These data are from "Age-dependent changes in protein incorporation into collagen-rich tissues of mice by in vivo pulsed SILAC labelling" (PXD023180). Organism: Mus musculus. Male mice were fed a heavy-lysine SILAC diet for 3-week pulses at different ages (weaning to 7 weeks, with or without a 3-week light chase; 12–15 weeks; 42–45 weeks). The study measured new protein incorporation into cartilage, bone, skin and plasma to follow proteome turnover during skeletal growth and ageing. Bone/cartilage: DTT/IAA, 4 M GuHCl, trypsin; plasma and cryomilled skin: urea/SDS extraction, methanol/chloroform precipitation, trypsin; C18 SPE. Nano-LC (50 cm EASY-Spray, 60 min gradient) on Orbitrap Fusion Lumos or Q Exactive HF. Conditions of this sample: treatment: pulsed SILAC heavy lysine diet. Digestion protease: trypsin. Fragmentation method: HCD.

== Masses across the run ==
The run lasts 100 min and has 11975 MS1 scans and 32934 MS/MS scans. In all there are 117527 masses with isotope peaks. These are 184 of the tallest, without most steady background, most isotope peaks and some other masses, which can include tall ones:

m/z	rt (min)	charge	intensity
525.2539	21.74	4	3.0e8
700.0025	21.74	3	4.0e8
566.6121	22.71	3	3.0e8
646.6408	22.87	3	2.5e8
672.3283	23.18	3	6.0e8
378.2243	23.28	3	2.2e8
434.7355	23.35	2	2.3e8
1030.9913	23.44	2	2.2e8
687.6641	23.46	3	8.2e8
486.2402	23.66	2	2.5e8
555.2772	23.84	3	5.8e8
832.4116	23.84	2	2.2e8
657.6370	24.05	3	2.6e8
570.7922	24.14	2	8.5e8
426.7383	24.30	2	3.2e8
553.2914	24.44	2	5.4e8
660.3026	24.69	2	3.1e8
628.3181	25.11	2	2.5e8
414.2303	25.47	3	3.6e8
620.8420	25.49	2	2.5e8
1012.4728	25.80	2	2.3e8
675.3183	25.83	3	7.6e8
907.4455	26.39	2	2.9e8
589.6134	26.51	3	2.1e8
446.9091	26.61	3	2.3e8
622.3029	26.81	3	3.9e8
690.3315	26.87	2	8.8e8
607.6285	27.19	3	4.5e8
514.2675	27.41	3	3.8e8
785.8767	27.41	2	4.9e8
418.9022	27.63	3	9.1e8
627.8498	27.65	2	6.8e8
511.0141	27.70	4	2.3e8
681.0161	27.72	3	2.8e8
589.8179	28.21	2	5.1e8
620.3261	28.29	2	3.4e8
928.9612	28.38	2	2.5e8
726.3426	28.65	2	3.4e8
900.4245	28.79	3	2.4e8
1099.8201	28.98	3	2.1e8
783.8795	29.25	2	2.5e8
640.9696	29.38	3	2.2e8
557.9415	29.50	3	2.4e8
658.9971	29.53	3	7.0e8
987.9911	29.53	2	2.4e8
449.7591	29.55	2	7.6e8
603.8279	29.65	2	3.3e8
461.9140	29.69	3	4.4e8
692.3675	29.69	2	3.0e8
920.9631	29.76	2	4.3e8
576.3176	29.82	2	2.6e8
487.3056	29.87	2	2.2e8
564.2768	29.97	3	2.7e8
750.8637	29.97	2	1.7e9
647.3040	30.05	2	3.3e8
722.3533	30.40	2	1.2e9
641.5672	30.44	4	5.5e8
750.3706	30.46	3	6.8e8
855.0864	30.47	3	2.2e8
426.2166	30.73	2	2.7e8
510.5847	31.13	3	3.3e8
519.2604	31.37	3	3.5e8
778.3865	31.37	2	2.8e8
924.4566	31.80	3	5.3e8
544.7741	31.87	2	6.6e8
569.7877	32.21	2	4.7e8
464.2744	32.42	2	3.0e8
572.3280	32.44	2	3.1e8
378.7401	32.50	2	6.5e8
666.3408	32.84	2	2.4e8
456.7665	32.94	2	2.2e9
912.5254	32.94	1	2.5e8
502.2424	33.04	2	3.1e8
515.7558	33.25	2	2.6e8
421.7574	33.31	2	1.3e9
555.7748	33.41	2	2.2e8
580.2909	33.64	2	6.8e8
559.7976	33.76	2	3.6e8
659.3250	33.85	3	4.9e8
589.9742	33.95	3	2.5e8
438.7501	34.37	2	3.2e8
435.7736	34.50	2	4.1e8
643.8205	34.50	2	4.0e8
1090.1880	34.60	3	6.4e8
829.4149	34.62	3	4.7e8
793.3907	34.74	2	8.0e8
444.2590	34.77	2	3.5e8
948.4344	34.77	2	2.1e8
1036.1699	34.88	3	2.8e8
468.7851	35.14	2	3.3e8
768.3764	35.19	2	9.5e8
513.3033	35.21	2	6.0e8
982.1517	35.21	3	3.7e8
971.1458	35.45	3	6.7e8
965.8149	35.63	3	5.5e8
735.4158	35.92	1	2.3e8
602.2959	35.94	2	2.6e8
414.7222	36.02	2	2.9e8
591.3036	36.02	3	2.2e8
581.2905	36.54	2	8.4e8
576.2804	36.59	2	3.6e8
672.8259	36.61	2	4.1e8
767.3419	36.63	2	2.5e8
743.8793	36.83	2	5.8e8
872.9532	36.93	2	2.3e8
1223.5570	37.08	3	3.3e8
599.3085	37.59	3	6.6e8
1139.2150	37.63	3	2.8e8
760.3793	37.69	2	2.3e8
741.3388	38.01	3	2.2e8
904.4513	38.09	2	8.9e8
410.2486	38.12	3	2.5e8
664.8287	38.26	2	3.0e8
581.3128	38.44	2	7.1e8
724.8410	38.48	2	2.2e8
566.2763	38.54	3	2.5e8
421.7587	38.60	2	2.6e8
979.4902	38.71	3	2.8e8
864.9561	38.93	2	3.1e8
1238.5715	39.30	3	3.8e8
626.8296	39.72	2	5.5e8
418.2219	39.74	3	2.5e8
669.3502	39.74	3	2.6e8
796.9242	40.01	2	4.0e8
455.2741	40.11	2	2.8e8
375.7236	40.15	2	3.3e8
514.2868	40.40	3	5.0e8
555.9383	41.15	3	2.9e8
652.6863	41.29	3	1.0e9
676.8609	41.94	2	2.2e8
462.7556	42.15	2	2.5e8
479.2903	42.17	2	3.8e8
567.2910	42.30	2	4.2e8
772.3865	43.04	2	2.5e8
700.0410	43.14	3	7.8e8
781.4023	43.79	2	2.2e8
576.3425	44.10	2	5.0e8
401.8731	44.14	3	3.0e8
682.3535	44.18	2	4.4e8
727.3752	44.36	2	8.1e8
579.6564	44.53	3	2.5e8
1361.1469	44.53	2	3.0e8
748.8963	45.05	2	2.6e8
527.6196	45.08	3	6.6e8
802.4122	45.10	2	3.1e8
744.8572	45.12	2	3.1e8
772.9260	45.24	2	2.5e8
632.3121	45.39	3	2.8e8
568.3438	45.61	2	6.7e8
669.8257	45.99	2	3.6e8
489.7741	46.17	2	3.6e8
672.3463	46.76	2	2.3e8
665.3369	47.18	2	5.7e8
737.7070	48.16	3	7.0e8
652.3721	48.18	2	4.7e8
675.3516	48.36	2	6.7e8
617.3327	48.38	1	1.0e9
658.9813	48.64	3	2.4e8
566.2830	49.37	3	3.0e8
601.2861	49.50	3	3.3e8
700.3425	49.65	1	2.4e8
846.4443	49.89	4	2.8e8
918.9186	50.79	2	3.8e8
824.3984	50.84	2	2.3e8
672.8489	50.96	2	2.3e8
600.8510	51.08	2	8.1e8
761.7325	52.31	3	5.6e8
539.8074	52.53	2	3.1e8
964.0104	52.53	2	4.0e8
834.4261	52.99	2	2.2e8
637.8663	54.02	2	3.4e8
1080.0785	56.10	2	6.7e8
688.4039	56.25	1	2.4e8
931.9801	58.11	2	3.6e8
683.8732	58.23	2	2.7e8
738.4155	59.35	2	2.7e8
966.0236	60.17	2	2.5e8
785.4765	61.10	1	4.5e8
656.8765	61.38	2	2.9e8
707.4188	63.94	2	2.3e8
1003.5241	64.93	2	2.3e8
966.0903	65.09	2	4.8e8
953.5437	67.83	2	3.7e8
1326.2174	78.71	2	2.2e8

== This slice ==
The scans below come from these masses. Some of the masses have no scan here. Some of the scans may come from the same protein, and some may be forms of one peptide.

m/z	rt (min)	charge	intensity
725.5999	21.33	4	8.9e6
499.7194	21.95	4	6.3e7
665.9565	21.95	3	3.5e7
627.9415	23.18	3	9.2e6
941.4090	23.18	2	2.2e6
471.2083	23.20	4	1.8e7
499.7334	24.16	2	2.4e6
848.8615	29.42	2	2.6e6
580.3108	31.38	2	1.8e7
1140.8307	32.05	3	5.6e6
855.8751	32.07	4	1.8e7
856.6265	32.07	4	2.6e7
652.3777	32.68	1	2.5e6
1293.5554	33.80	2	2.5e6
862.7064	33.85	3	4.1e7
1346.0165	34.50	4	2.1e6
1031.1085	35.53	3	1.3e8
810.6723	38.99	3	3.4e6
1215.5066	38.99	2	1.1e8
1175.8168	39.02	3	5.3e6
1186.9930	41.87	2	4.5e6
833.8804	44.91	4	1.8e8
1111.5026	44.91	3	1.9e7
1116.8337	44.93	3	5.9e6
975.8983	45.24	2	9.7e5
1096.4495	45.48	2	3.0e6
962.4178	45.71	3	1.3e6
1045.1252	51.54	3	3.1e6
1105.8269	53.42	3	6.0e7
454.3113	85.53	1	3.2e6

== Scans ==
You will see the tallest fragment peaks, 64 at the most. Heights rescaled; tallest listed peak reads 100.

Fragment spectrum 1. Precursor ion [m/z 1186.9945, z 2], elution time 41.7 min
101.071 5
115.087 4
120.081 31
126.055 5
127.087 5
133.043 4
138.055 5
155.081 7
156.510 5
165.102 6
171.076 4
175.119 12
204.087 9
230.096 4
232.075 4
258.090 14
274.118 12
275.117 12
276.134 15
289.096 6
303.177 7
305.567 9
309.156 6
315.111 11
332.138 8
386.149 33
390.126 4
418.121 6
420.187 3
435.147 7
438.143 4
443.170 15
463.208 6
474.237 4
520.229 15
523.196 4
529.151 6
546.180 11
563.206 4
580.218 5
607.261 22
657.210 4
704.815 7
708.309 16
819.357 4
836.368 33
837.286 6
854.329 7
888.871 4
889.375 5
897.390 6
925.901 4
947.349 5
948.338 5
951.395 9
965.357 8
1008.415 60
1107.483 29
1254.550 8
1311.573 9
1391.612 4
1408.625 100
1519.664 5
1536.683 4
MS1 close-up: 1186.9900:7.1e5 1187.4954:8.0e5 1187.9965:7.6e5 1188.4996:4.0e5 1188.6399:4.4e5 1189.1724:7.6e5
Peptide: SFQC[+57.0215]GPC[+57.0215]QPGFVGDQTSGC[+57.0215]QR, high, 99%
Source protein: Cartilage oligomeric matrix protein (Comp, Q9R0G6)
Annotated peaks: 1408.625: y13+ | 1008.415: y9+ | 386.149: PC[+57.0215]Q internal | 836.368: y7+ | 120.081: imm F | 1107.483: y10+ | 607.261: y5+ | 708.309: y6+ | 520.229: y4+ | 276.134: FQ internal | 443.170: QC[+57.0215]GP internal | 258.090: PC[+57.0215] internal | 175.119: y1+ | 315.111: C[+57.0215]GP internal | 951.395: y8+ | 1311.573: y12+ | 1254.550: y11+ | 965.357: b8+ | 704.815: y13++ | 155.081: GP internal | 303.177: y2+ | 463.208: y3+ | 289.096: QC[+57.0215] internal | 897.390: y16++ | 1519.664: y14-NH3+ | 948.338: b8-NH3+ | 101.071: imm Q | 889.375: y16-NH3++ 13C | 127.087: GP-CO internal | 580.218: b5+ | 947.349: b8-H2O+ | 230.096: PC[+57.0215]-CO internal | 133.043: imm C(cam) | 523.196: b4+ | 925.901: y17++ | 888.871: y16-NH3++ | 1536.683: y14+

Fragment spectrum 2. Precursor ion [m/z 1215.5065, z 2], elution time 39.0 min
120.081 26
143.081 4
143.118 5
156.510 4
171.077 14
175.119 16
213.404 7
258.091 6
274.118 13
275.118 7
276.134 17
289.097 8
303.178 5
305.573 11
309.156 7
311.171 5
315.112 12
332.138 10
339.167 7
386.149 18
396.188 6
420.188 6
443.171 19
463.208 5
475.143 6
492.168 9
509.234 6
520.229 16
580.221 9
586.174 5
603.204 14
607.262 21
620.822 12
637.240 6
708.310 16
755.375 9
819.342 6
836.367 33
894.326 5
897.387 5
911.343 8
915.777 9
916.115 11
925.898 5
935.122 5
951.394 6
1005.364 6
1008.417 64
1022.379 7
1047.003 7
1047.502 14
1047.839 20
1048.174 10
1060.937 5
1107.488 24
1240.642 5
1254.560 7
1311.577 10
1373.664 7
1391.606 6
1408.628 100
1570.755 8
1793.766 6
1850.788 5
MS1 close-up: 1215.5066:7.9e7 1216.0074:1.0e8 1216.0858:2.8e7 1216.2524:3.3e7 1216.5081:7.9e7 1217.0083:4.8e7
Against scan 1, the neutral mass is about 57.02 Da heavier. The peaks in common include that scan's y8+, y9+, y10+, y11+, y12+, y13+, y16++ and y17++. Moved by the same mass: that scan's b4+ to 580.221 (b5+ here), b5+ to 637.240 (b6+ here), b8+ to 1022.379 (b9+ here).
Peptide: GSFQC[+57.0215]GPC[+57.0215]QPGFVGDQTSGC[+57.0215]QR, high, 99%
Source protein: Cartilage oligomeric matrix protein (Comp, Q9R0G6)
Annotated peaks: 1408.628: y13+ | 1008.417: y9+ | 836.367: y7+ | 120.081: imm F | 1107.488: y10+ | 607.262: y5+ | 443.171: QC[+57.0215]GP internal | 386.149: PC[+57.0215]Q internal | 276.134: FQ internal | 520.229: y4+ | 175.119: y1+ | 708.310: y6+ | 274.118: b3-H2O+ | 315.112: C[+57.0215]GP internal | 1311.577: y12+ | 580.221: b5+ | 289.097: QC[+57.0215] internal | 1022.379: b9+ | 1254.560: y11+ | 637.240: b6+ | 258.091: PC[+57.0215] internal | 951.394: y8+ | 819.342: y7-NH3+ | 420.188: b4+ | 1391.606: y13-NH3+ | 475.143: C[+57.0215]GPC[+57.0215] internal | 1005.364: b9-NH3+ | 1793.766: y16+ | 897.387: y16++ | 303.178: y2+ | 463.208: y3+ | 925.898: y17++ | 1850.788: y17+ | 1060.937: y19-H2O++ | 894.326: b8+

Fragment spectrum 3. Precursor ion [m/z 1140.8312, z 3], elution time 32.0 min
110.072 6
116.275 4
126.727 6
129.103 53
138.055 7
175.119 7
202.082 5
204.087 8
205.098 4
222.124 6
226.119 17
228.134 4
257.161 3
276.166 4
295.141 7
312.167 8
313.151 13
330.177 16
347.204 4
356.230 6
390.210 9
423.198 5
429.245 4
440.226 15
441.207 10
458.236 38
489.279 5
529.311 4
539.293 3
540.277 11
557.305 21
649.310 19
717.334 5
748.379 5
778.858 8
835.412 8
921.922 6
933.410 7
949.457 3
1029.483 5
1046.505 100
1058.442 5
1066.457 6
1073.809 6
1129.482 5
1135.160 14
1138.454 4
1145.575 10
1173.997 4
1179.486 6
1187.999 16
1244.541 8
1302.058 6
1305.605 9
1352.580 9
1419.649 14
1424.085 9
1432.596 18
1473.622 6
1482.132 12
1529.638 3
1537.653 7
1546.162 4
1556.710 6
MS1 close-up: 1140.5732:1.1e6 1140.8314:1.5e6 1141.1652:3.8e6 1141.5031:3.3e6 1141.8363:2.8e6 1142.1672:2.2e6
Peptide: SNKQVC[+57.0215]TDINEC[+57.0215]ETGQHNC[+57.0215]VPNSVC[+57.0215]VNTR, high, 99%
Source protein: Cartilage oligomeric matrix protein (Comp, Q9R0G6)
Annotated peaks: 458.236: b4+ | 557.305: b5+ | 649.310: y5+ | 1432.596: y24++ | 1187.999: b20++ | 330.177: b3+ | 440.226: b4-H2O+ | 1419.649: y12+ | 1135.160: precursor-NH3+++ | 313.151: b3-NH3+ | 1482.132: y25++ | 540.277: b5-NH3+ | 441.207: b4-NH3+ | 1145.575: y10+ | 390.210: y3+ | 1352.580: y23++ | 1305.605: y11+ | 1424.085: y24-NH3++ | 778.858: y13++ | 1244.541: y21++ | 312.167: b3-H2O+ | 835.412: y7+ | 933.410: b8+ | 1537.653: y26-NH3++ | 175.119: y1+ | 921.922: y16++ | 356.230: KQV internal | 1473.622: y25-NH3++ | 1556.710: y13+ | 110.072: imm H | 1066.457: y18++ | 1302.058: y22++ | 1179.486: b20-NH3++ | 1073.809: y27+++ | 489.279: y4+ | 202.082: b2+ | 748.379: y6+ | 1058.442: b18++ | 717.334: b6+ | 228.134: QV internal | 1546.162: y26++ | 276.166: y2+ | 529.311: a5+ | 1138.454: b19++ | 257.161: KQ internal | 949.457: y8+ | 539.293: b5-H2O+

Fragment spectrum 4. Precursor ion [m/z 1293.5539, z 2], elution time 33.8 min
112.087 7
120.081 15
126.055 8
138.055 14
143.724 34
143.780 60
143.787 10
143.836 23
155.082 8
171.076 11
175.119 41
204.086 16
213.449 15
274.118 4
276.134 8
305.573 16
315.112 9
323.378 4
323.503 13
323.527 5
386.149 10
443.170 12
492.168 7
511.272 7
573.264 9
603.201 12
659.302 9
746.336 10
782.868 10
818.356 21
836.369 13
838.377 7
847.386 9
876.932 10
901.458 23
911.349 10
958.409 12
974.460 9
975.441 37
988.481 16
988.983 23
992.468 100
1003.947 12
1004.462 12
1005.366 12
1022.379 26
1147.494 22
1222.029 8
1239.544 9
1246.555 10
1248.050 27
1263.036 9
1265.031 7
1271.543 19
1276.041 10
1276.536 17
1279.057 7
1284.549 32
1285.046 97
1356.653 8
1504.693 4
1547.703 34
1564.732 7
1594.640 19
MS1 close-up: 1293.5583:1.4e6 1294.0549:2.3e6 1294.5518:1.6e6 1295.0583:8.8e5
Against scan 2, the neutral mass is about 156.09 Da heavier. The peaks in common include that scan's b9+ and y1+. Moved by the same mass, divided by the ion's charge: scan 2's y7+ to 992.468 (y8+ here), y13+ to 1564.732 (y14+ here), y16++ to 975.441 (y17++ here), y17++ to 1003.947 (y18++ here).
Peptide: GSFQC[+57.0215]GPC[+57.0215]QPGFVGDQTSGC[+57.0215]QRR, fairly high, 90%
Source protein: Cartilage oligomeric matrix protein (Comp, Q9R0G6)
Annotated peaks: 992.468: y8+ | 1285.046: precursor-NH3++ | 175.119: y1+ | 975.441: y17++ | 1547.703: y14-NH3+ | 1284.549: precursor-H2O++ | 1022.379: b9+ | 1147.494: y10-NH3+ | 1594.640: b15+ | 120.081: imm F | 443.170: QC[+57.0215]GP internal | 1003.947: y18++ | 1005.366: b9-NH3+ | 782.868: y14++ | 746.336: y6-NH3+ | 386.149: PC[+57.0215]Q internal | 1246.555: y11-NH3+ | 847.386: y7-NH3+ | 974.460: y8-H2O+ | 659.302: y5-NH3+ | 315.112: C[+57.0215]GP internal | 573.264: PGFVGD internal | 155.082: GP internal | 276.134: FQ internal | 112.087: imm R-NH3 | 838.377: y15-NH3++ | 1564.732: y14+ | 1265.031: y22++ | 274.118: b3-H2O+

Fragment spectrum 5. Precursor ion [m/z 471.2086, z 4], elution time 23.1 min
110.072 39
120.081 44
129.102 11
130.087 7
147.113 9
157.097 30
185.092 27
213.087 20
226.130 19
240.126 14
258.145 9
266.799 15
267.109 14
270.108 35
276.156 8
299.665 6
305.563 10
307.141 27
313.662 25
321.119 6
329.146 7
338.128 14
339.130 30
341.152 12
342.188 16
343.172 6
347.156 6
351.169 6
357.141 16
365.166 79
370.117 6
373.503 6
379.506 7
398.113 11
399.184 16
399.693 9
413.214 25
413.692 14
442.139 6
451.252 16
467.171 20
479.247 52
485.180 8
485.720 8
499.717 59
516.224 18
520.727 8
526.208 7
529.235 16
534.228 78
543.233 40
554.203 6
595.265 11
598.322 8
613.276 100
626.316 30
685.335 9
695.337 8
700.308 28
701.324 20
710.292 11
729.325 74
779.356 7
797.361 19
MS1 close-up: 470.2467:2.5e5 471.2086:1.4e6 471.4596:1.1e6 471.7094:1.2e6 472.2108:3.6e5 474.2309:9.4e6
Peptide: RGQHFCPDGSPSPCHEK, high, 99%
Source protein: Cartilage oligomeric matrix protein (Comp, Q9R0G6)
Annotated peaks: 613.276: y5+ | 365.166: b6++ | 534.228: b10-H2O++ | 729.325: b6+ | 499.717: b9++ | 479.247: b4+ | 120.081: imm F | 543.233: b10++ | 110.072: imm H | 270.108: PDG internal | 626.316: b5+ | 157.097: SP-CO internal | 700.308: y6+ | 185.092: SP internal | 307.141: y5++ | 313.662: b5++ | 413.214: y3+ | 213.087: PD internal | 467.171: PCHE internal | 797.361: y7+ | 516.224: y4+ | 399.184: y7++ | 342.188: b3+ | 357.141: PDGS internal | 451.252: a4+ | 240.126: b4++ | 338.128: PCH internal | 267.109: HE internal | 413.692: b7++ | 129.102: y1-H2O+ | 595.265: y5-H2O+ | 258.145: y2-H2O+ | 147.113: y1+ | 276.156: y2+ | 598.322: a5+ | 329.146: GSPS internal | 779.356: y7-H2O+ | 130.087: y1-NH3+ | 370.117: CHE internal

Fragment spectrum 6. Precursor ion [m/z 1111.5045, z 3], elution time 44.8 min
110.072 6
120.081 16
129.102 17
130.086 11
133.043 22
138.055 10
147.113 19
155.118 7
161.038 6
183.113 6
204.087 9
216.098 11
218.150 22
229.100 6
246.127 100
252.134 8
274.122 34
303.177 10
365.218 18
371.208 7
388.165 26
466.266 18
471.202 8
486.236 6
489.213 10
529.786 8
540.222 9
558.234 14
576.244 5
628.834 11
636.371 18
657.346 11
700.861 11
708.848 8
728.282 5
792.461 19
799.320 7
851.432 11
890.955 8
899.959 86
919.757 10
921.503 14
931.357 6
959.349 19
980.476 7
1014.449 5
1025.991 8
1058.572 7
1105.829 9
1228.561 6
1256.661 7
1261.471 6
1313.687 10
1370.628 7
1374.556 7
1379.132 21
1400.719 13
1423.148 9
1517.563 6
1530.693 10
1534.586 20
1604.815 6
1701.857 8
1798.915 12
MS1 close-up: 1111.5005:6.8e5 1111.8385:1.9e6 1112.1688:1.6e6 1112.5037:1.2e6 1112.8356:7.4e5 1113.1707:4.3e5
Peptide: C[+57.0215]INTSPGFHC[+57.0215]EAC[+57.0215]PPGFSGPTHEGVGLTFAK, high, 99%
Source protein: Cartilage oligomeric matrix protein (Comp, Q9R0G6)
Annotated peaks: 246.127: a2+ | 899.959: y18++ | 274.122: b2+ | 388.165: b3+ | 133.043: a1+ | 218.150: y2+ | 1379.132: y26++ | 1534.586: b13+ | 147.113: y1+ | 792.461: y8+ | 466.266: y4+ | 636.371: y6+ | 365.218: y3+ | 129.102: y1-H2O+ | 120.081: imm F | 921.503: y9+ | 558.234: b5-H2O+ | 1400.719: y14+ | 1798.915: y18+ | 657.346: y13++ | 700.861: y14++ | 216.098: NT internal | 851.432: y17++ | 628.834: y12++ | 130.086: y1-NH3+ | 489.213: b4+ | 1313.687: y13+ | 1105.829: precursor-NH3+++ | 252.134: PPG internal | 1701.857: y17+ | 890.955: y18-H2O++ | 529.786: y10++ | 471.202: b4-H2O+ | 1374.556: b12+ | 1058.572: y10+ | 1370.628: y26-NH3++ | 1256.661: y12+ | 183.113: y3++ | 110.072: imm H | 1604.815: y16+ | 486.236: PPGFS internal | 1517.563: b13-NH3+ | 1228.561: y23++ | 1014.449: b9+ | 576.244: b5+ | 728.282: PGFHC[+57.0215]E internal

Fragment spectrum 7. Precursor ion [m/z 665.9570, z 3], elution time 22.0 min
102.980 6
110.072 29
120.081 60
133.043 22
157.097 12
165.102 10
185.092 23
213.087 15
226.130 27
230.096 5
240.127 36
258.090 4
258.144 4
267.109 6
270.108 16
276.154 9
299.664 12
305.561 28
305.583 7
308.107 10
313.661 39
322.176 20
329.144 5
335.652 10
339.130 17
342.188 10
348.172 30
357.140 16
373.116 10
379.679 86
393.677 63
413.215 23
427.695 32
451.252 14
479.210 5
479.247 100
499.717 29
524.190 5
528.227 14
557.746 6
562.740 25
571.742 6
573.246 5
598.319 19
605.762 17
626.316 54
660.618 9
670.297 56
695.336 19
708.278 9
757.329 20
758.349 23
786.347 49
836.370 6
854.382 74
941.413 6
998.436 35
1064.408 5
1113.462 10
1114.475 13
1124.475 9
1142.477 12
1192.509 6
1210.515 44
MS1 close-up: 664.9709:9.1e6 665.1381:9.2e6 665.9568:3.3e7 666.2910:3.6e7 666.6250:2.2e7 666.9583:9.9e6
Compared with scan 5, the neutral mass is about 114.04 Da heavier. The peaks in common include that scan's b3+, b4+, b4++, b5+, b5++, y2+ and y3+.
Peptide: RGQHFC[+57.0215]PDGSPSPC[+57.0215]HEK, high, 99%
Source protein: Cartilage oligomeric matrix protein (Comp, Q9R0G6)
Annotated peaks: 479.247: b4+ | 854.382: y7+ | 393.677: b6++ | 120.081: imm F | 670.297: y5+ | 626.316: b5+ | 786.347: b6+ | 1210.515: y11+ | 313.661: b5++ | 240.127: b4++ | 998.436: precursor++ | 427.695: y7++ | 499.717: b8++ | 110.072: imm H | 562.740: b10-H2O++ | 758.349: a6+ | 413.215: y3+ | 185.092: SP internal | 133.043: imm C(cam) | 757.329: y6+ | 598.319: a5+ | 605.762: y11++ | 357.140: PDGS internal | 270.108: PDG internal | 213.087: PD internal | 528.227: b9++ | 451.252: a4+ | 1114.475: y10+ 13C | 157.097: SP-CO internal | 1142.477: b10+ | 342.188: b3+ | 335.652: y5++ | 1113.462: y10+ | 308.107: FC[+57.0215] internal | 373.116: C[+57.0215]PD internal | 1124.475: b10-H2O+ | 708.278: PSPC[+57.0215]HE internal | 276.154: y2+ | 941.413: y8+ | 1192.509: y11-H2O+ | 571.742: b10++ | 836.370: y7-H2O+ | 267.109: HE internal | 230.096: C[+57.0215]P-CO internal | 524.190: PC[+57.0215]HE internal | 573.246: y4+ | 329.144: GSPS internal | 258.090: C[+57.0215]P internal | 258.144: y2-H2O+

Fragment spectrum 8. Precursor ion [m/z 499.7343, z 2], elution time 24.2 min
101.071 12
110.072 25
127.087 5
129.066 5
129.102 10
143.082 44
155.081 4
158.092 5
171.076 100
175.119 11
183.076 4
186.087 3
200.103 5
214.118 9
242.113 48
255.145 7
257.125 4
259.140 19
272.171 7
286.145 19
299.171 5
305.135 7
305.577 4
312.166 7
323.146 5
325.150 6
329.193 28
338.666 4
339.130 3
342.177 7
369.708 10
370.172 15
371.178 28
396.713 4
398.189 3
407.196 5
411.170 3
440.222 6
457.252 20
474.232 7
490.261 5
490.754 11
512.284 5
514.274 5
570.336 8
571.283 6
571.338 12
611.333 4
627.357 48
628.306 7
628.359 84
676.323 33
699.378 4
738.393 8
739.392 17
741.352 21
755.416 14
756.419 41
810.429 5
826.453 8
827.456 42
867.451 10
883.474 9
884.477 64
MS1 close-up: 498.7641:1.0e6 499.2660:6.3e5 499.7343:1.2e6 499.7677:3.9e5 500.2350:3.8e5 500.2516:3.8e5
Peptide: NAHPC[+57.0215]FPR, low, 40%
Source protein: Cartilage oligomeric matrix protein (Comp, Q9R0G6), if the peptide is right
Annotated peaks: 676.323: y5+ | 110.072: imm H | 175.119: y1+ | 305.135: b3-H2O+ | 255.145: y2-NH3+ | 272.171: y2+ | 323.146: b3+ | 407.196: y6++ | 158.092: a2+ | 338.666: y5++ | 186.087: b2+

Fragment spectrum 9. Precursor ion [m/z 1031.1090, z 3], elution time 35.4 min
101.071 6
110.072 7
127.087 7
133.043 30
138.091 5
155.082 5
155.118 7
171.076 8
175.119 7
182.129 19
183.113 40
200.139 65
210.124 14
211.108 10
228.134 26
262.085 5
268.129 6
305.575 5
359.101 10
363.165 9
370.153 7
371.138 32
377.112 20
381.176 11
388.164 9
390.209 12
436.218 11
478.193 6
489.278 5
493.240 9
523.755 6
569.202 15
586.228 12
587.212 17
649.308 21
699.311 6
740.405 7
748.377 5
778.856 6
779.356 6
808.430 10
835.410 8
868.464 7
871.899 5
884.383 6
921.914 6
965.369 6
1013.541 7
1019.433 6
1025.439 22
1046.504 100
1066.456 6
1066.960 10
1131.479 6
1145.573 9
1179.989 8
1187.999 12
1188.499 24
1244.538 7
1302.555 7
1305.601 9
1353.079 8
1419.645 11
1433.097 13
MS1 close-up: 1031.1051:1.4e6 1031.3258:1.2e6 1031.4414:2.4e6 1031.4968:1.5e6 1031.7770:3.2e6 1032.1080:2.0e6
Against scan 3, the neutral mass is about 329.17 Da lighter. The peaks in common include scan 3's y7+, y10+, y11+, y12+, y13++, y16++, y18++ and y21++. Moved by the same mass, divided by the ion's charge: that scan's b5+ to 228.134 (b2+ here), b6+ to 388.164 (b3+ here), y23++ to 1187.999 (y20++ here).
Peptide: QVC[+57.0215]TDINEC[+57.0215]ETGQHNC[+57.0215]VPNSVC[+57.0215]VNTR, high, 99%
Source protein: Cartilage oligomeric matrix protein (Comp, Q9R0G6)
Annotated peaks: 1046.504: y9+ | 200.139: a2+ | 371.138: b3-NH3+ | 133.043: imm C(cam) | 228.134: b2+ | 1188.499: y20++ 13C | 1025.439: precursor-NH3+++ | 649.308: y5+ | 377.112: C[+57.0215]TD internal | 587.212: b5-NH3+ | 210.124: b2-H2O+ | 586.228: b5-H2O+ | 390.209: y3+ | 1187.999: y20++ | 1419.645: y12+ | 359.101: C[+57.0215]TD-H2O internal | 211.108: b2-NH3+ | 1066.960: y18++ 13C | 1145.573: y10+ | 1305.601: y11+ | 388.164: b3+ | 835.410: y7+ | 110.072: imm H | 175.119: y1+ | 1244.538: y21++ | 370.153: b3-H2O+ | 779.356: y13++ 13C | 1066.456: y18++ | 523.755: y9++ | 921.914: y16++ | 965.369: b16-NH3++ | 778.856: y13++ | 101.071: a1+ | 699.311: b6-H2O+ | 262.085: C[+57.0215]T internal | 489.278: y4+ | 748.377: y6+

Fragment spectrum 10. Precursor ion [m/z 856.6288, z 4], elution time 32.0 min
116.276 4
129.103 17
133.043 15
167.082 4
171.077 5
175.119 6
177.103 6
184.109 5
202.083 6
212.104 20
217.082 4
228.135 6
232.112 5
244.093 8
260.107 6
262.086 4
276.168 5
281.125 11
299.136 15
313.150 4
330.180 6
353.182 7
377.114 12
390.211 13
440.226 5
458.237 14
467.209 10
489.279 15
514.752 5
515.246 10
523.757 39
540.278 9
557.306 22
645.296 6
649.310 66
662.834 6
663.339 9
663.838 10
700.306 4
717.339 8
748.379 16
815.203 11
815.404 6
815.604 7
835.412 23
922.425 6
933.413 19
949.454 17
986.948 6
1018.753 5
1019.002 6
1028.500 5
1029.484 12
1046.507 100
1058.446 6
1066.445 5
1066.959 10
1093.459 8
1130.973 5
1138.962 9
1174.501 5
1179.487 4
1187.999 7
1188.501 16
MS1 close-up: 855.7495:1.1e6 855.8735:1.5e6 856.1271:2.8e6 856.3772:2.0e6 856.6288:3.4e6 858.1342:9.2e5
Peptide: SNKQVC[+57.0215]TDINEC[+57.0215]ETGQHNC[+57.0215]VPNSVC[+57.0215]VNTR selected as M+3, fairly high, 90%
Source protein: Cartilage oligomeric matrix protein (Comp, Q9R0G6)
Annotated peaks: 649.310: y5+ | 523.757: b9++ | 835.412: y7+ | 557.306: b5+ | 212.104: PN internal | 933.413: b8+ | 949.454: y8+ | 748.379: y6+ | 1188.501: b20++ 13C | 299.136: PNS internal | 133.043: imm C(cam) | 489.279: y4+ | 458.237: b4+ | 390.211: y3+ | 377.114: C[+57.0215]TD internal | 281.125: PNS-H2O internal | 467.209: b8++ | 540.278: b5-NH3+ | 244.093: NE internal | 717.339: b6+ | 1187.999: b20++ | 330.180: b3+ | 202.083: b2+ | 1058.446: b18++ | 175.119: y1+ | 228.135: QV internal | 645.296: b11++ | 260.107: VC[+57.0215] internal | 232.112: VC[+57.0215]-CO internal | 184.109: PN-CO internal | 514.752: b9-H2O++ | 1130.973: y19++ | 276.168: y2+ | 440.226: b4-H2O+ | 700.306: b6-NH3+ | 1179.487: b20-NH3++ | 262.086: C[+57.0215]T internal | 313.150: b3-NH3+ | 217.082: TD internal

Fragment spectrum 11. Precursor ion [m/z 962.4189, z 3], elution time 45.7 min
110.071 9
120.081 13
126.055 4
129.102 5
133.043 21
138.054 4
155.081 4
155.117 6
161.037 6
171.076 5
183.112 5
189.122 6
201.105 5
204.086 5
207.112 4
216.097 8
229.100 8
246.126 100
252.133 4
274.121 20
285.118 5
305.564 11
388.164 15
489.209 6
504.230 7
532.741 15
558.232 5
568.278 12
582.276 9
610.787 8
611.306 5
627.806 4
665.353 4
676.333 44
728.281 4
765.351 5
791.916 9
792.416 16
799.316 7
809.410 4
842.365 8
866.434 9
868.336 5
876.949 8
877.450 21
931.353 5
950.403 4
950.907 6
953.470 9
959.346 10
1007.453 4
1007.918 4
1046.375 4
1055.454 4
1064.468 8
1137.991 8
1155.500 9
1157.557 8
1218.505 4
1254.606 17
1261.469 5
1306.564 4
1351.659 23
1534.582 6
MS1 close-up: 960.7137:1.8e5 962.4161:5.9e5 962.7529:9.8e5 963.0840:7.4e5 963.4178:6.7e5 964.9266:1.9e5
Relative to scan 6, this peptide measures about 447.26 Da lighter. Shared peaks include that scan's b2+, b3+, b4+ and b13+. Shifted by that mass: scan 6's y10+ to 611.306 (y6+ here), y12+ to 809.410 (y8+ here), y13+ to 866.434 (y9+ here), y14+ to 953.470 (y10+ here), y16+ to 1157.557 (y12+ here).
Peptide: C[+57.0215]INTSPGFHC[+57.0215]EAC[+57.0215]PPGFSGPTHEGVGL, fairly high, 90%
Source protein: Cartilage oligomeric matrix protein (Comp, Q9R0G6)
Annotated peaks: 246.126: a2+ | 676.333: y14++ | 1351.659: y14+ | 133.043: a1+ | 274.121: b2+ | 1254.606: y13+ | 388.164: b3+ | 120.081: imm F | 110.071: imm H | 953.470: y10+ | 1155.500: y22++ | 866.434: y9+ | 216.097: NT internal | 1157.557: y12+ | 1534.582: b13+ | 189.122: y2+ | 489.209: b4+ | 558.232: b5-H2O+ | 611.306: y6+ | 252.133: PPG internal | 627.806: y13++ | 155.081: PG internal | 809.410: y8+ | 728.281: PGFHC[+57.0215]E internal | 1306.564: y25++

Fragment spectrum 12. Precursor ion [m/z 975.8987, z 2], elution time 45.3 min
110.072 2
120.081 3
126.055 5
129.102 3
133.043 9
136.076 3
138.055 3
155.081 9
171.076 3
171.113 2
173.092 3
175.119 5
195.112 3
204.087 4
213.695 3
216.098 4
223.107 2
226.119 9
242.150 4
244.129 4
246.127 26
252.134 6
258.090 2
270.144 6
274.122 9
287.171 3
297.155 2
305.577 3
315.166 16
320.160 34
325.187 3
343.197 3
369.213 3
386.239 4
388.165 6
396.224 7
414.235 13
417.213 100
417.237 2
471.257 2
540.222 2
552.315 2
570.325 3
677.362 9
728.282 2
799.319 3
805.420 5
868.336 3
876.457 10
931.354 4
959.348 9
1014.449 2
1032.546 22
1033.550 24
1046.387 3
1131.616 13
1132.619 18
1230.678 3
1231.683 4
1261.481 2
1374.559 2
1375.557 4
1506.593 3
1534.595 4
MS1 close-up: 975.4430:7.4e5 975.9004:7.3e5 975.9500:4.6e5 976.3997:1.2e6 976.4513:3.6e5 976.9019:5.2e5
Compared with scan 11, the neutral mass is about 934.45 Da lighter. Shared peaks include scan 11's b2+, b3+ and b13+. Moved by the same mass: that scan's y12+ to 223.107 (y2+ here), y13+ to 320.160 (y3+ here), y14+ to 417.213 (y4+ here).
Peptide: C[+57.0215]INTSPGFHC[+57.0215]EAC[+57.0215]PPGF, high, 99%
Source protein: Cartilage oligomeric matrix protein (Comp, Q9R0G6)
Annotated peaks: 417.213: y4+ | 320.160: y3+ | 246.127: a2+ | 155.081: PG internal | 133.043: a1+ | 274.122: b2+ | 252.134: PPG internal | 388.165: b3+ | 1375.557: y12+ | 1534.595: b13+ | 216.098: NT internal | 195.112: PP internal | 1506.593: a13+ | 120.081: imm F | 110.072: imm H | 1374.559: b12+ | 258.090: C[+57.0215]P internal | 1014.449: b9+ | 728.282: PGFHC[+57.0215]E internal | 223.107: y2+

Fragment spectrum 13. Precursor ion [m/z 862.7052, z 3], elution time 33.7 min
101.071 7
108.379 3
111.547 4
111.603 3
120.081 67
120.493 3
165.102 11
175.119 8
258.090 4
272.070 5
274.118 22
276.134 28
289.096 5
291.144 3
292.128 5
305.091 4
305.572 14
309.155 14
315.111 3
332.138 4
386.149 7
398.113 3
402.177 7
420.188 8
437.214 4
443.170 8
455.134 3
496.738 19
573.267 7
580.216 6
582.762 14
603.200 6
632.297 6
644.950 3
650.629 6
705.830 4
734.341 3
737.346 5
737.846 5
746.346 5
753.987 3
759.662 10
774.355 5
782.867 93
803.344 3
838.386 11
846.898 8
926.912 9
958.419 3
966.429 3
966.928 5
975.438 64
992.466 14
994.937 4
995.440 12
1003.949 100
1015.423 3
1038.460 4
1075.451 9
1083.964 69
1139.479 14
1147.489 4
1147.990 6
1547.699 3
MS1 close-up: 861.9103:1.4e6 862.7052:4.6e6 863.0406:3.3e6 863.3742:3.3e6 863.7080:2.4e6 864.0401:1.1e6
Same neutral mass as scan 4, at another charge and at about the same time. Shared peaks include scan 4's y1+, y8+, y14++, y17++ and y18++.
Peptide: GSFQC[+57.0215]GPC[+57.0215]QPGFVGDQTSGC[+57.0215]QRR, high, 99%
Source protein: Cartilage oligomeric matrix protein (Comp, Q9R0G6)
Annotated peaks: 1003.949: y18++ | 782.867: y14++ | 1083.964: y19++ | 120.081: imm F | 975.438: y17++ | 276.134: FQ internal | 274.118: b3-H2O+ | 496.738: y8++ | 582.762: y10++ | 1139.479: y20-NH3++ | 992.466: y8+ | 995.440: y18-NH3++ | 838.386: y15-NH3++ | 1075.451: y19-NH3++ | 926.912: y16++ | 443.170: QC[+57.0215]GP internal | 175.119: y1+ | 420.188: b4+ | 846.898: y15++ | 402.177: b4-H2O+ | 386.149: PC[+57.0215]Q internal | 101.071: imm Q | 573.267: PGFVGD internal | 1147.990: y20++ | 580.216: b5+ | 632.297: y11++ | 774.355: y14-NH3++ | 289.096: QC[+57.0215] internal | 966.928: y17-NH3++ | 292.128: b3+ | 994.937: y18-H2O++ | 305.091: SGC[+57.0215] internal | 705.830: y12++ | 1147.489: y10-NH3+ | 258.090: PC[+57.0215] internal | 1547.699: y14-NH3+ | 734.341: y13++ | 315.111: C[+57.0215]GP internal | 966.429: y17-H2O++

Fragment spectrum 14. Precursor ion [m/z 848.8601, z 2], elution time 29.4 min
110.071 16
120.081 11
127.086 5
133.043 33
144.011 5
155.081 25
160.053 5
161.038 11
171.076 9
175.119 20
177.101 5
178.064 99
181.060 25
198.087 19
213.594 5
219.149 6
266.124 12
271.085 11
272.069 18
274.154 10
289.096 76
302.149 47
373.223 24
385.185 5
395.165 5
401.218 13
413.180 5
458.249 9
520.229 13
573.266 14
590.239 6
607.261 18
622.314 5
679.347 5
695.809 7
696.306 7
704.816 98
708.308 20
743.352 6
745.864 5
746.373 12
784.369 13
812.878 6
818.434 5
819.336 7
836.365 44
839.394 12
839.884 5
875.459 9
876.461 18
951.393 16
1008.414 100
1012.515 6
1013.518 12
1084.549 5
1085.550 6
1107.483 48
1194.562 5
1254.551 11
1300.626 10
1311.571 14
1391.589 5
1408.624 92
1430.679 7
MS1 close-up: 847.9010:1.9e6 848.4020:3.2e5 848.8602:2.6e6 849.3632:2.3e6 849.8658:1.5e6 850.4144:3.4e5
Against scan 1, the neutral mass is about 676.27 Da lighter. Shared peaks include that scan's y7+, y8+, y9+, y10+, y11+, y12+, y13+ and y13++. Shifted by that mass: scan 1's b8+ to 289.096 (b2+ here).
Peptide: C[+57.0215]QPGFVGDQTSGC[+57.0215]QR, high, 99%
Source protein: Cartilage oligomeric matrix protein (Comp, Q9R0G6)
Annotated peaks: 1008.414: y9+ | 704.816: y13++ | 1408.624: y13+ | 289.096: b2+ | 1107.483: y10+ | 302.149: PGF internal | 836.365: y7+ | 133.043: a1+ | 155.081: PG internal | 708.308: y6+ | 175.119: y1+ | 272.069: b2-NH3+ | 607.261: y5+ | 951.393: y8+ | 1311.571: y12+ | 573.266: PGFVGD internal | 401.218: PGFV internal | 520.229: y4+ | 271.085: b2-H2O+ | 120.081: imm F | 1254.551: y11+ | 819.336: y7-NH3+ | 696.306: y13-NH3++ | 695.809: y13-H2O++ | 590.239: b5+ | 127.086: PG-CO internal | 1391.589: y13-NH3+

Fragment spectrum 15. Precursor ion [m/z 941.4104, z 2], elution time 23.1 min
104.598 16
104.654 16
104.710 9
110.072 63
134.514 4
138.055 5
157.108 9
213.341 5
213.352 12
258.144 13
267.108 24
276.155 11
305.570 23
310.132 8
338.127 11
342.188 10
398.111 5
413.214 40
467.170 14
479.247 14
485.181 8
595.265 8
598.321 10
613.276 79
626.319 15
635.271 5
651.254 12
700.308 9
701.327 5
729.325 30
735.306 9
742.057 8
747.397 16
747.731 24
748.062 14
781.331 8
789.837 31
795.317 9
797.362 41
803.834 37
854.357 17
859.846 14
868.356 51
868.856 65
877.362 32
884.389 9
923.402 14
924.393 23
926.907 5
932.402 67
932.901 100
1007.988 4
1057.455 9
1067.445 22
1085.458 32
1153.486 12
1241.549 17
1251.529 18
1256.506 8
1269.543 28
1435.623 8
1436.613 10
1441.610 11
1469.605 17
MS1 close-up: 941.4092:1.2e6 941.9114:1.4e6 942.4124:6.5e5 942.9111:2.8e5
Same neutral mass as scan 5, in a different charge state and at about the same time. Recurring here: scan 5's b4+, b5+, b6+, y2+, y3+, y5+, y6+ and y7+.
Peptide: RGQHFCPDGSPSPCHEK, high, 99%
Source protein: Cartilage oligomeric matrix protein (Comp, Q9R0G6)
Annotated peaks: 932.901: precursor-NH3++ | 613.276: y5+ | 932.402: precursor-H2O++ | 868.856: b16++ 13C | 110.072: imm H | 868.356: b16++ | 797.362: y7+ | 413.214: y3+ | 803.834: b15++ | 1085.458: b10+ | 729.325: b6+ | 1269.543: b12+ | 267.108: HE internal | 1067.445: b10-H2O+ | 1251.529: b12-H2O+ | 1469.605: b14+ | 854.357: y16-H2O++ | 1241.549: a12+ | 626.319: b5+ | 923.402: b8-H2O+ | 479.247: b4+ | 859.846: b16-NH3++ | 467.170: PCHE internal | 258.144: y2-H2O+ | 1153.486: y11+ | 651.254: PSPCHE internal | 338.127: PCH internal | 1441.610: a14+ | 276.155: y2+ | 342.188: b3+ | 598.321: a5+ | 884.389: y8+ | 735.306: b14++ | 795.317: b15-NH3++ | 700.308: y6+ | 595.265: y5-H2O+ | 1256.506: y12+ | 635.271: b12++ | 701.327: a6+

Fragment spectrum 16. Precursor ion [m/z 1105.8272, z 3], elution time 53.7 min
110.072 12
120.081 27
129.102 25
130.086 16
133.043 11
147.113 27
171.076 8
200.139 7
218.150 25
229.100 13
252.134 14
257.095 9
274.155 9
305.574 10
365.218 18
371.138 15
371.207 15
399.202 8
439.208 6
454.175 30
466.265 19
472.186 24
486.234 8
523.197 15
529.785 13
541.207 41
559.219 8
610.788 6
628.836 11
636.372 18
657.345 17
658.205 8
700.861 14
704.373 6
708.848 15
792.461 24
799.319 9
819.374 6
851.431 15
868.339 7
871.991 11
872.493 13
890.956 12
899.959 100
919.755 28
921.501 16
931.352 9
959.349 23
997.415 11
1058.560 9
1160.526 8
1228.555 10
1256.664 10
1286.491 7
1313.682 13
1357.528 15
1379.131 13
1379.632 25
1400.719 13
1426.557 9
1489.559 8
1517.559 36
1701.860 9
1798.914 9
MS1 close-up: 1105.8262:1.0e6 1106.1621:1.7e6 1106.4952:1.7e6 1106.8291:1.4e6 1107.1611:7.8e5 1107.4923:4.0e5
Relative to scan 6, the neutral mass is about 17.03 Da lighter. Shared peaks include that scan's y14+, y14++, y17+, y17++, y18+, y18++, y23++ and y26++. Moved by the same mass: scan 6's b2+ to 257.095, b3+ to 371.138, b4+ to 472.186, b5+ to 559.219, b9+ to 997.415.
Peptide: C[+39.9949]INTSPGFHC[+57.0215]EAC[+57.0215]PPGFSGPTHEGVGLTFAK, medium, 75%
Source protein: Cartilage oligomeric matrix protein (Comp, Q9R0G6), if the peptide is right
Annotated peaks: 899.959: y18++ | 541.207: b5-H2O+ | 1517.559: b13+ | 454.175: b4-H2O+ | 120.081: imm F | 147.113: y1+ | 1379.632: y26++ 13C | 129.102: y1-H2O+ | 218.150: y2+ | 472.186: b4+ | 792.461: y8+ | 466.265: y4+ | 636.372: y6+ | 365.218: y3+ | 657.345: y13++ | 130.086: y1-NH3+ | 921.501: y9+ | 851.431: y17++ | 1357.528: b12+ | 371.138: b3+ | 252.134: PPG internal | 700.861: y14++ | 1313.682: y13+ | 229.100: a2+ | 1379.131: y26++ | 1400.719: y14+ | 529.785: y10++ | 110.072: imm H | 890.956: y18-H2O++ | 133.043: imm C(cam) | 997.415: b9+ | 628.836: y12++ | 1228.555: y23++ | 1256.664: y12+ | 1701.860: y17+ | 1058.560: y10+ | 1798.914: y18+ | 257.095: b2+ | 559.219: b5+ | 1489.559: a13+ | 399.202: PPGF internal | 486.234: PPGFS internal | 1286.491: b11+ | 200.139: y2-H2O+ | 439.208: PGFH internal

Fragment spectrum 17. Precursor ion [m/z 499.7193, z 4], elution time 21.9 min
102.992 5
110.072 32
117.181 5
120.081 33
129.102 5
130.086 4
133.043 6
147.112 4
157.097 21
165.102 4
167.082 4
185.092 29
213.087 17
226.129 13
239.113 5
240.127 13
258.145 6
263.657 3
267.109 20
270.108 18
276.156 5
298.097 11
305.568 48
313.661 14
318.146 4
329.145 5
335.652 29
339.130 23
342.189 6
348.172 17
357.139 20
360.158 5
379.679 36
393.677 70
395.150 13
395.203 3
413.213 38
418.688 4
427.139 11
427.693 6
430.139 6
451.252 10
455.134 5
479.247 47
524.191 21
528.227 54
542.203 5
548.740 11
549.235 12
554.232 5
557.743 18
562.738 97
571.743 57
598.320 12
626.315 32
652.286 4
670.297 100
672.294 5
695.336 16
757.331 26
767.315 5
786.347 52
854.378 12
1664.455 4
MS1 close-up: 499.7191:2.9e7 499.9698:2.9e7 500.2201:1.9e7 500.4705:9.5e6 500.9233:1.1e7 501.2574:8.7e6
Same neutral mass as scan 7, at another charge and at about the same time. The peaks in common include that scan's b10++, y2+, y3+, y5+, y5++, y6+, y7+ and y7++.
Peptide: RGQHFC[+57.0215]PDGSPSPC[+57.0215]HEK, high, 99%
Source protein: Cartilage oligomeric matrix protein (Comp, Q9R0G6)
Annotated peaks: 670.297: y5+ | 562.738: b10-H2O++ | 393.677: b6++ | 571.743: b10++ | 528.227: b9++ | 786.347: b6+ | 479.247: b4+ | 413.213: y3+ | 120.081: imm F | 626.315: b5+ | 110.072: imm H | 335.652: y5++ | 185.092: SP internal | 757.331: y6+ | 524.191: PC[+57.0215]HE internal | 157.097: SP-CO internal | 267.109: HE internal | 357.139: PDGS internal | 270.108: PDG internal | 213.087: PD internal | 313.661: b5++ | 395.150: PC[+57.0215]H internal | 240.127: b4++ | 598.320: a5+ | 854.378: y7+ | 427.139: C[+57.0215]HE internal | 298.097: C[+57.0215]H internal | 451.252: a4+ | 258.145: y2-H2O+ | 427.693: y7++ | 133.043: imm C(cam) | 342.189: b3+ | 430.139: C[+57.0215]PDG internal | 329.145: GSPS internal | 129.102: y1-H2O+ | 276.156: y2+ | 239.113: HE-CO internal | 418.688: y7-H2O++ | 147.112: y1+ | 652.286: y5-H2O+ | 130.086: y1-NH3+ | 167.082: SP-H2O internal | 395.203: y3-H2O+

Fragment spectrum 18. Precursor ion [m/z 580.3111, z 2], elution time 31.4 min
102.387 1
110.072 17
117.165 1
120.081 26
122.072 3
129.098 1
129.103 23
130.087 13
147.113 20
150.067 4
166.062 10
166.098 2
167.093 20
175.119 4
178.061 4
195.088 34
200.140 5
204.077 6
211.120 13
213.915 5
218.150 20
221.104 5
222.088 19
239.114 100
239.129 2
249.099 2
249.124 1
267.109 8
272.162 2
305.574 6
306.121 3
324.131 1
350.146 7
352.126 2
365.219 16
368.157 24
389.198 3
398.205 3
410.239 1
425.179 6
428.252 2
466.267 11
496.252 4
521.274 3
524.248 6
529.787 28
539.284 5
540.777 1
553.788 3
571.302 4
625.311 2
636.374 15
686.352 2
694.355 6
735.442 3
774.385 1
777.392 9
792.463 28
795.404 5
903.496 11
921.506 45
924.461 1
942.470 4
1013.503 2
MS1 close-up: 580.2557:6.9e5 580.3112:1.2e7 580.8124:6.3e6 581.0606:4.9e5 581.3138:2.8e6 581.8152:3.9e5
Relative to scan 6, this peptide measures about 2172.88 Da lighter. The peaks in common include scan 6's y1+, y2+, y3+, y4+, y6+, y8+, y9+ and y10++.
Peptide: THEGVGLTFAK, high, 99%
Source protein: Cartilage oligomeric matrix protein (Comp, Q9R0G6)
Annotated peaks: 239.114: b2+ | 921.506: y9+ | 792.463: y8+ | 529.787: y10++ | 120.081: imm F | 368.157: b3+ | 129.103: y1-H2O+ | 147.113: y1+ | 218.150: y2+ | 110.072: imm H | 365.219: y3+ | 636.374: y6+ | 130.087: y1-NH3+ | 211.120: a2+ | 466.267: y4+ | 903.496: y9-H2O+ | 777.392: b8-H2O+ | 267.109: HE internal | 350.146: b3-H2O+ | 694.355: b7+ | 425.179: b4+ | 524.248: b5+ | 221.104: b2-H2O+ | 200.140: y2-H2O+ | 795.404: b8+ | 571.302: precursor-H2O++ | 496.252: a5+ | 942.470: b9+ | 521.274: y10-NH3++ | 398.205: b8++ | 389.198: b8-H2O++ | 306.121: HEG-H2O internal | 735.442: y7+ | 272.162: GLT internal | 1013.503: b10+ | 249.099: HE-H2O internal | 249.124: TF internal | 924.461: b9-H2O+ | 324.131: HEG internal

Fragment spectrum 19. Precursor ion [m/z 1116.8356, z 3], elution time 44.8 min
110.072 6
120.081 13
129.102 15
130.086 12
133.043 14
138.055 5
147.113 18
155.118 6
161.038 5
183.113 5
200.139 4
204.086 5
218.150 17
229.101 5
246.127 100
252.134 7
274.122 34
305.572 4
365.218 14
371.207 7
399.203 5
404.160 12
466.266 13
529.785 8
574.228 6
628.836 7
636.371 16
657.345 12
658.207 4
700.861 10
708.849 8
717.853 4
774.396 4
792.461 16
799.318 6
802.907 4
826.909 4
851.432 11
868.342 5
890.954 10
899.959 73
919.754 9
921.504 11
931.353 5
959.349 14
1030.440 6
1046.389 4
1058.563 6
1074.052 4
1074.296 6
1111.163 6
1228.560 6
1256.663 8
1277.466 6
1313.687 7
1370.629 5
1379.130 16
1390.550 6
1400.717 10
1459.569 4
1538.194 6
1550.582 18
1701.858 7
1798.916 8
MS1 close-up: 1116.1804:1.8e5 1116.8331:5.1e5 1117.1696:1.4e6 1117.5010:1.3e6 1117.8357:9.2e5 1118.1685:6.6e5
Peptide: not identified

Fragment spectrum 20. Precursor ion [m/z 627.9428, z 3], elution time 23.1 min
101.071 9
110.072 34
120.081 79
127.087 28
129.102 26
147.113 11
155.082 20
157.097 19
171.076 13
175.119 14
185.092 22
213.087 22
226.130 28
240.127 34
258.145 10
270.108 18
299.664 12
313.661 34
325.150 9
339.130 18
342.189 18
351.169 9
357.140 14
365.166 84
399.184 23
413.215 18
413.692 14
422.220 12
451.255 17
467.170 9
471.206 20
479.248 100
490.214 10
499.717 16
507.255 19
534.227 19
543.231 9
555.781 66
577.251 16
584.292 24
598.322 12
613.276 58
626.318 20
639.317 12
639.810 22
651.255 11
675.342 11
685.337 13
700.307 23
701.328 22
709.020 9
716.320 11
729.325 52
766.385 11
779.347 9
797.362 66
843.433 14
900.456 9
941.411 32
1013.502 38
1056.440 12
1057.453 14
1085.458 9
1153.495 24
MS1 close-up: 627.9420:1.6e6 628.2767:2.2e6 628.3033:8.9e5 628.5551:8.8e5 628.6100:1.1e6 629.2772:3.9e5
The same neutral mass as scan 15, at another charge and at about the same time. The peaks in common include scan 15's b5+, b6+, b10+, y3+, y5+, y6+, y7+ and y11+.
Peptide: RGQHFCPDGSPSPCHEK, high, 99%
Source protein: Cartilage oligomeric matrix protein (Comp, Q9R0G6)
Annotated peaks: 479.248: b4+ | 365.166: b6++ | 120.081: imm F | 797.362: y7+ | 613.276: y5+ | 729.325: b6+ | 240.127: b4++ | 313.661: b5++ | 110.072: imm H | 941.411: b8+ | 129.102: y1-H2O+ | 1153.495: y11+ | 399.184: y7++ | 700.307: y6+ | 185.092: SP internal | 213.087: PD internal | 701.328: a6+ | 626.318: b5+ | 471.206: b8++ | 157.097: SP-CO internal | 534.227: b10-H2O++ | 270.108: PDG internal | 342.189: b3+ | 413.215: y3+ | 451.255: a4+ | 499.717: b9++ | 577.251: y11++ | 1057.453: y10+ 13C | 413.692: b7++ | 357.140: PDGS internal | 598.322: a5+ | 1056.440: y10+ | 147.113: y1+ | 651.255: PSPCHE internal | 258.145: y2-H2O+ | 467.170: PCHE internal | 543.231: b10++ | 779.347: y7-H2O+ | 101.071: imm Q | 1085.458: b10+

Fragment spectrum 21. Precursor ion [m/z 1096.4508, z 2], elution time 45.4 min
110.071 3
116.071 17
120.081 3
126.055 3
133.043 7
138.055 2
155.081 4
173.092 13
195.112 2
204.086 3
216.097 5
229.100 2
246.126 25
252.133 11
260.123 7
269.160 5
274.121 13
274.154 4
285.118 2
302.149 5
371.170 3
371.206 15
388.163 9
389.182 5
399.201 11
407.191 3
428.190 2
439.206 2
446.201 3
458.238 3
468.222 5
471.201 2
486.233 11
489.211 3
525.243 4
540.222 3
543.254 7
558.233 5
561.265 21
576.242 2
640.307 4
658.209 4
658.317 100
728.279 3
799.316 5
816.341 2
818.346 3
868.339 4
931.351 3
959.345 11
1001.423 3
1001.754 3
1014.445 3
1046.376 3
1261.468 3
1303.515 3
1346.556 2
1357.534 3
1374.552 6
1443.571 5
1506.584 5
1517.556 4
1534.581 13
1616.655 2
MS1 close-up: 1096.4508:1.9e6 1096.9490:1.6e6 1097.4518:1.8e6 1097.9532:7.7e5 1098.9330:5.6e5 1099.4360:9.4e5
Compared with scan 12, the neutral mass is about 241.10 Da heavier. Shared peaks include scan 12's b2+, b3+, b9+, b12+ and b13+. Moved by the same mass: scan 12's y3+ to 561.265 (y6+ here), y4+ to 658.317 (y7+ here), y12+ to 1616.655 (y15+ here).
Peptide: C[+57.0215]INTSPGFHC[+57.0215]EAC[+57.0215]PPGFSGP, high, 99%
Source protein: Cartilage oligomeric matrix protein (Comp, Q9R0G6)
Annotated peaks: 658.317: y7+ | 246.126: a2+ | 561.265: y6+ | 116.071: y1+ | 274.121: b2+ | 1534.581: b13+ | 173.092: y2+ | 486.233: PPGFS internal | 252.133: PPG internal | 399.201: PPGF internal | 388.163: b3+ | 133.043: a1+ | 260.123: y3+ | 543.254: y6-H2O+ | 1374.552: b12+ | 389.182: y4-H2O+ | 302.149: PGF internal | 216.097: NT internal | 1506.584: a13+ | 558.233: b5-H2O+ | 155.081: y2-H2O+ | 640.307: y7-H2O+ | 1517.556: b13-NH3+ | 489.211: b4+ | 446.201: y5-H2O+ | 1303.515: b11+ | 120.081: imm F | 1014.445: b9+ | 728.279: PGFHC[+57.0215]E internal | 818.346: y8+ | 1357.534: b12-NH3+ | 110.071: imm H | 407.191: y4+ | 471.201: b4-H2O+ | 439.206: PGFH internal | 1616.655: y15+ | 195.112: PP internal | 576.242: b5+ | 1346.556: a12+

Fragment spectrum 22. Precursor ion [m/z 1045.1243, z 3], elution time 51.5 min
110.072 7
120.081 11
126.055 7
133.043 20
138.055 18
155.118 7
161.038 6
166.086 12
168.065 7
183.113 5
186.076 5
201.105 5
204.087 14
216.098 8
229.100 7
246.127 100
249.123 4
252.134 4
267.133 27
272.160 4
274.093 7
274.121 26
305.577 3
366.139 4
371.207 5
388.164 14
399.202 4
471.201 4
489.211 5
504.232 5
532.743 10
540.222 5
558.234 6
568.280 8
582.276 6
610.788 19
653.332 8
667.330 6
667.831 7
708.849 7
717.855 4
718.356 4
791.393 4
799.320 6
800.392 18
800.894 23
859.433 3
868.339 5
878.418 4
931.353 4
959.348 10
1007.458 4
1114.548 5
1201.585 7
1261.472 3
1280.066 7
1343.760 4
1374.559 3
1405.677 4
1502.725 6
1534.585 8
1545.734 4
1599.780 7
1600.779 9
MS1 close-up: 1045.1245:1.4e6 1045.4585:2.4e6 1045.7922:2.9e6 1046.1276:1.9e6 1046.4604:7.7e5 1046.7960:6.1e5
Against scan 6, the neutral mass is about 199.14 Da lighter. The peaks in common include scan 6's b2+, b3+, b4+, b12+ and b13+. Shifted by that mass: scan 6's y4+ to 267.133 (y2+ here), y10+ to 859.433 (y8+ here), y13+ to 1114.548 (y11+ here), y14+ to 1201.585 (y12+ here), y16+ to 1405.677 (y14+ here).
Peptide: C[+57.0215]INTSPGFHC[+57.0215]EAC[+57.0215]PPGFSGPTHEGVGLTF, fairly high, 90%
Source protein: Cartilage oligomeric matrix protein (Comp, Q9R0G6)
Annotated peaks: 246.127: a2+ | 267.133: y2+ | 274.121: b2+ | 800.894: y16++ 13C | 133.043: a1+ | 800.392: y16++ | 388.164: b3+ | 166.086: y1+ | 120.081: imm F | 1600.779: y16+ 13C | 216.098: NT internal | 1534.585: b13+ | 1599.780: y16+ | 110.072: imm H | 1201.585: y12+ | 558.234: b5-H2O+ | 1502.725: y15+ | 489.211: b4+ | 1114.548: y11+ | 252.134: PPG internal | 249.123: y2-H2O+ | 399.202: PPGF internal | 791.393: y16-H2O++ | 1405.677: y14+ | 471.201: b4-H2O+ | 272.160: GLT internal | 1374.559: b12+ | 859.433: y8+

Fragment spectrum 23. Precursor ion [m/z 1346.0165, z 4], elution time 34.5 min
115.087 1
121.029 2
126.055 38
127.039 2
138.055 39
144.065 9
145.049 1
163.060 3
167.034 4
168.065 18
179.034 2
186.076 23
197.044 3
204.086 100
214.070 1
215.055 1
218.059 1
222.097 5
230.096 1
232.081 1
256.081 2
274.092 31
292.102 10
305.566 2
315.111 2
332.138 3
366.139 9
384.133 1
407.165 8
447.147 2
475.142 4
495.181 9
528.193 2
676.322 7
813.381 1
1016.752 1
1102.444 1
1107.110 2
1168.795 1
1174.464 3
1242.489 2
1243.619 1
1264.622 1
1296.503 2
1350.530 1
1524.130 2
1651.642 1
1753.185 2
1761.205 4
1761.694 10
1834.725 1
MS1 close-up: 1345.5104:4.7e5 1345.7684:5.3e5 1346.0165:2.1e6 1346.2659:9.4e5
Peptide: no peptide assigned

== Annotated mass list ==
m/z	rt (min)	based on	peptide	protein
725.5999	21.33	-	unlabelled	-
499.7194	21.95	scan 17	RGQHFC[+57.0215]PDGSPSPC[+57.0215]HEK	Comp
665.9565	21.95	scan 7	RGQHFC[+57.0215]PDGSPSPC[+57.0215]HEK	Comp
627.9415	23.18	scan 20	RGQHFCPDGSPSPCHEK	Comp
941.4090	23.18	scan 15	RGQHFCPDGSPSPCHEK	Comp
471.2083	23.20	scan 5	RGQHFCPDGSPSPCHEK	Comp
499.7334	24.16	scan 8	NAHPC[+57.0215]FPR (only a guess)	Comp, if the peptide is right
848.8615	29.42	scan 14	C[+57.0215]QPGFVGDQTSGC[+57.0215]QR	Comp
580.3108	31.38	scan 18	THEGVGLTFAK	Comp
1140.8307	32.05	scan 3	SNKQVC[+57.0215]TDINEC[+57.0215]ETGQHNC[+57.0215]VPNSVC[+57.0215]VNTR	Comp
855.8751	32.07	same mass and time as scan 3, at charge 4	SNKQVC[+57.0215]TDINEC[+57.0215]ETGQHNC[+57.0215]VPNSVC[+57.0215]VNTR	Comp
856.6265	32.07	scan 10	SNKQVC[+57.0215]TDINEC[+57.0215]ETGQHNC[+57.0215]VPNSVC[+57.0215]VNTR selected as M+3	Comp
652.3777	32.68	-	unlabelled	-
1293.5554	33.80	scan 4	GSFQC[+57.0215]GPC[+57.0215]QPGFVGDQTSGC[+57.0215]QRR	Comp
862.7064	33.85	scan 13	GSFQC[+57.0215]GPC[+57.0215]QPGFVGDQTSGC[+57.0215]QRR	Comp
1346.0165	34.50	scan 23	unlabelled	-
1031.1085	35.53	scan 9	QVC[+57.0215]TDINEC[+57.0215]ETGQHNC[+57.0215]VPNSVC[+57.0215]VNTR	Comp
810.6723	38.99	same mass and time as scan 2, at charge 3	GSFQC[+57.0215]GPC[+57.0215]QPGFVGDQTSGC[+57.0215]QR	Comp
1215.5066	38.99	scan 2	GSFQC[+57.0215]GPC[+57.0215]QPGFVGDQTSGC[+57.0215]QR	Comp
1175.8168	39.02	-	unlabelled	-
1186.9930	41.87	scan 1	SFQC[+57.0215]GPC[+57.0215]QPGFVGDQTSGC[+57.0215]QR	Comp
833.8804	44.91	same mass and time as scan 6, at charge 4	C[+57.0215]INTSPGFHC[+57.0215]EAC[+57.0215]PPGFSGPTHEGVGLTFAK	Comp
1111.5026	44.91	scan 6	C[+57.0215]INTSPGFHC[+57.0215]EAC[+57.0215]PPGFSGPTHEGVGLTFAK	Comp
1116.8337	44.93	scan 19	unlabelled	-
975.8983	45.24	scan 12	C[+57.0215]INTSPGFHC[+57.0215]EAC[+57.0215]PPGF	Comp
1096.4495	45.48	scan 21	C[+57.0215]INTSPGFHC[+57.0215]EAC[+57.0215]PPGFSGP	Comp
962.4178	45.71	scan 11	C[+57.0215]INTSPGFHC[+57.0215]EAC[+57.0215]PPGFSGPTHEGVGL	Comp
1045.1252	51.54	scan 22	C[+57.0215]INTSPGFHC[+57.0215]EAC[+57.0215]PPGFSGPTHEGVGLTF	Comp
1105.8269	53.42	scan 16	C[+39.9949]INTSPGFHC[+57.0215]EAC[+57.0215]PPGFSGPTHEGVGLTFAK (uncertain)	Comp, if the peptide is right
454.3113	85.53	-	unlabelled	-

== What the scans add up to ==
- Scans 1, 2, 3, 4, 5, 6, 7, 9, 10, 11, 12, 13, 14, 15, 17, 18, 20, 21 and 22: 13 peptides of Cartilage oligomeric matrix protein (Comp, Q9R0G6). These scans cover residues 140-238 of its 755 residues. Scans 8 and 16 may belong here too.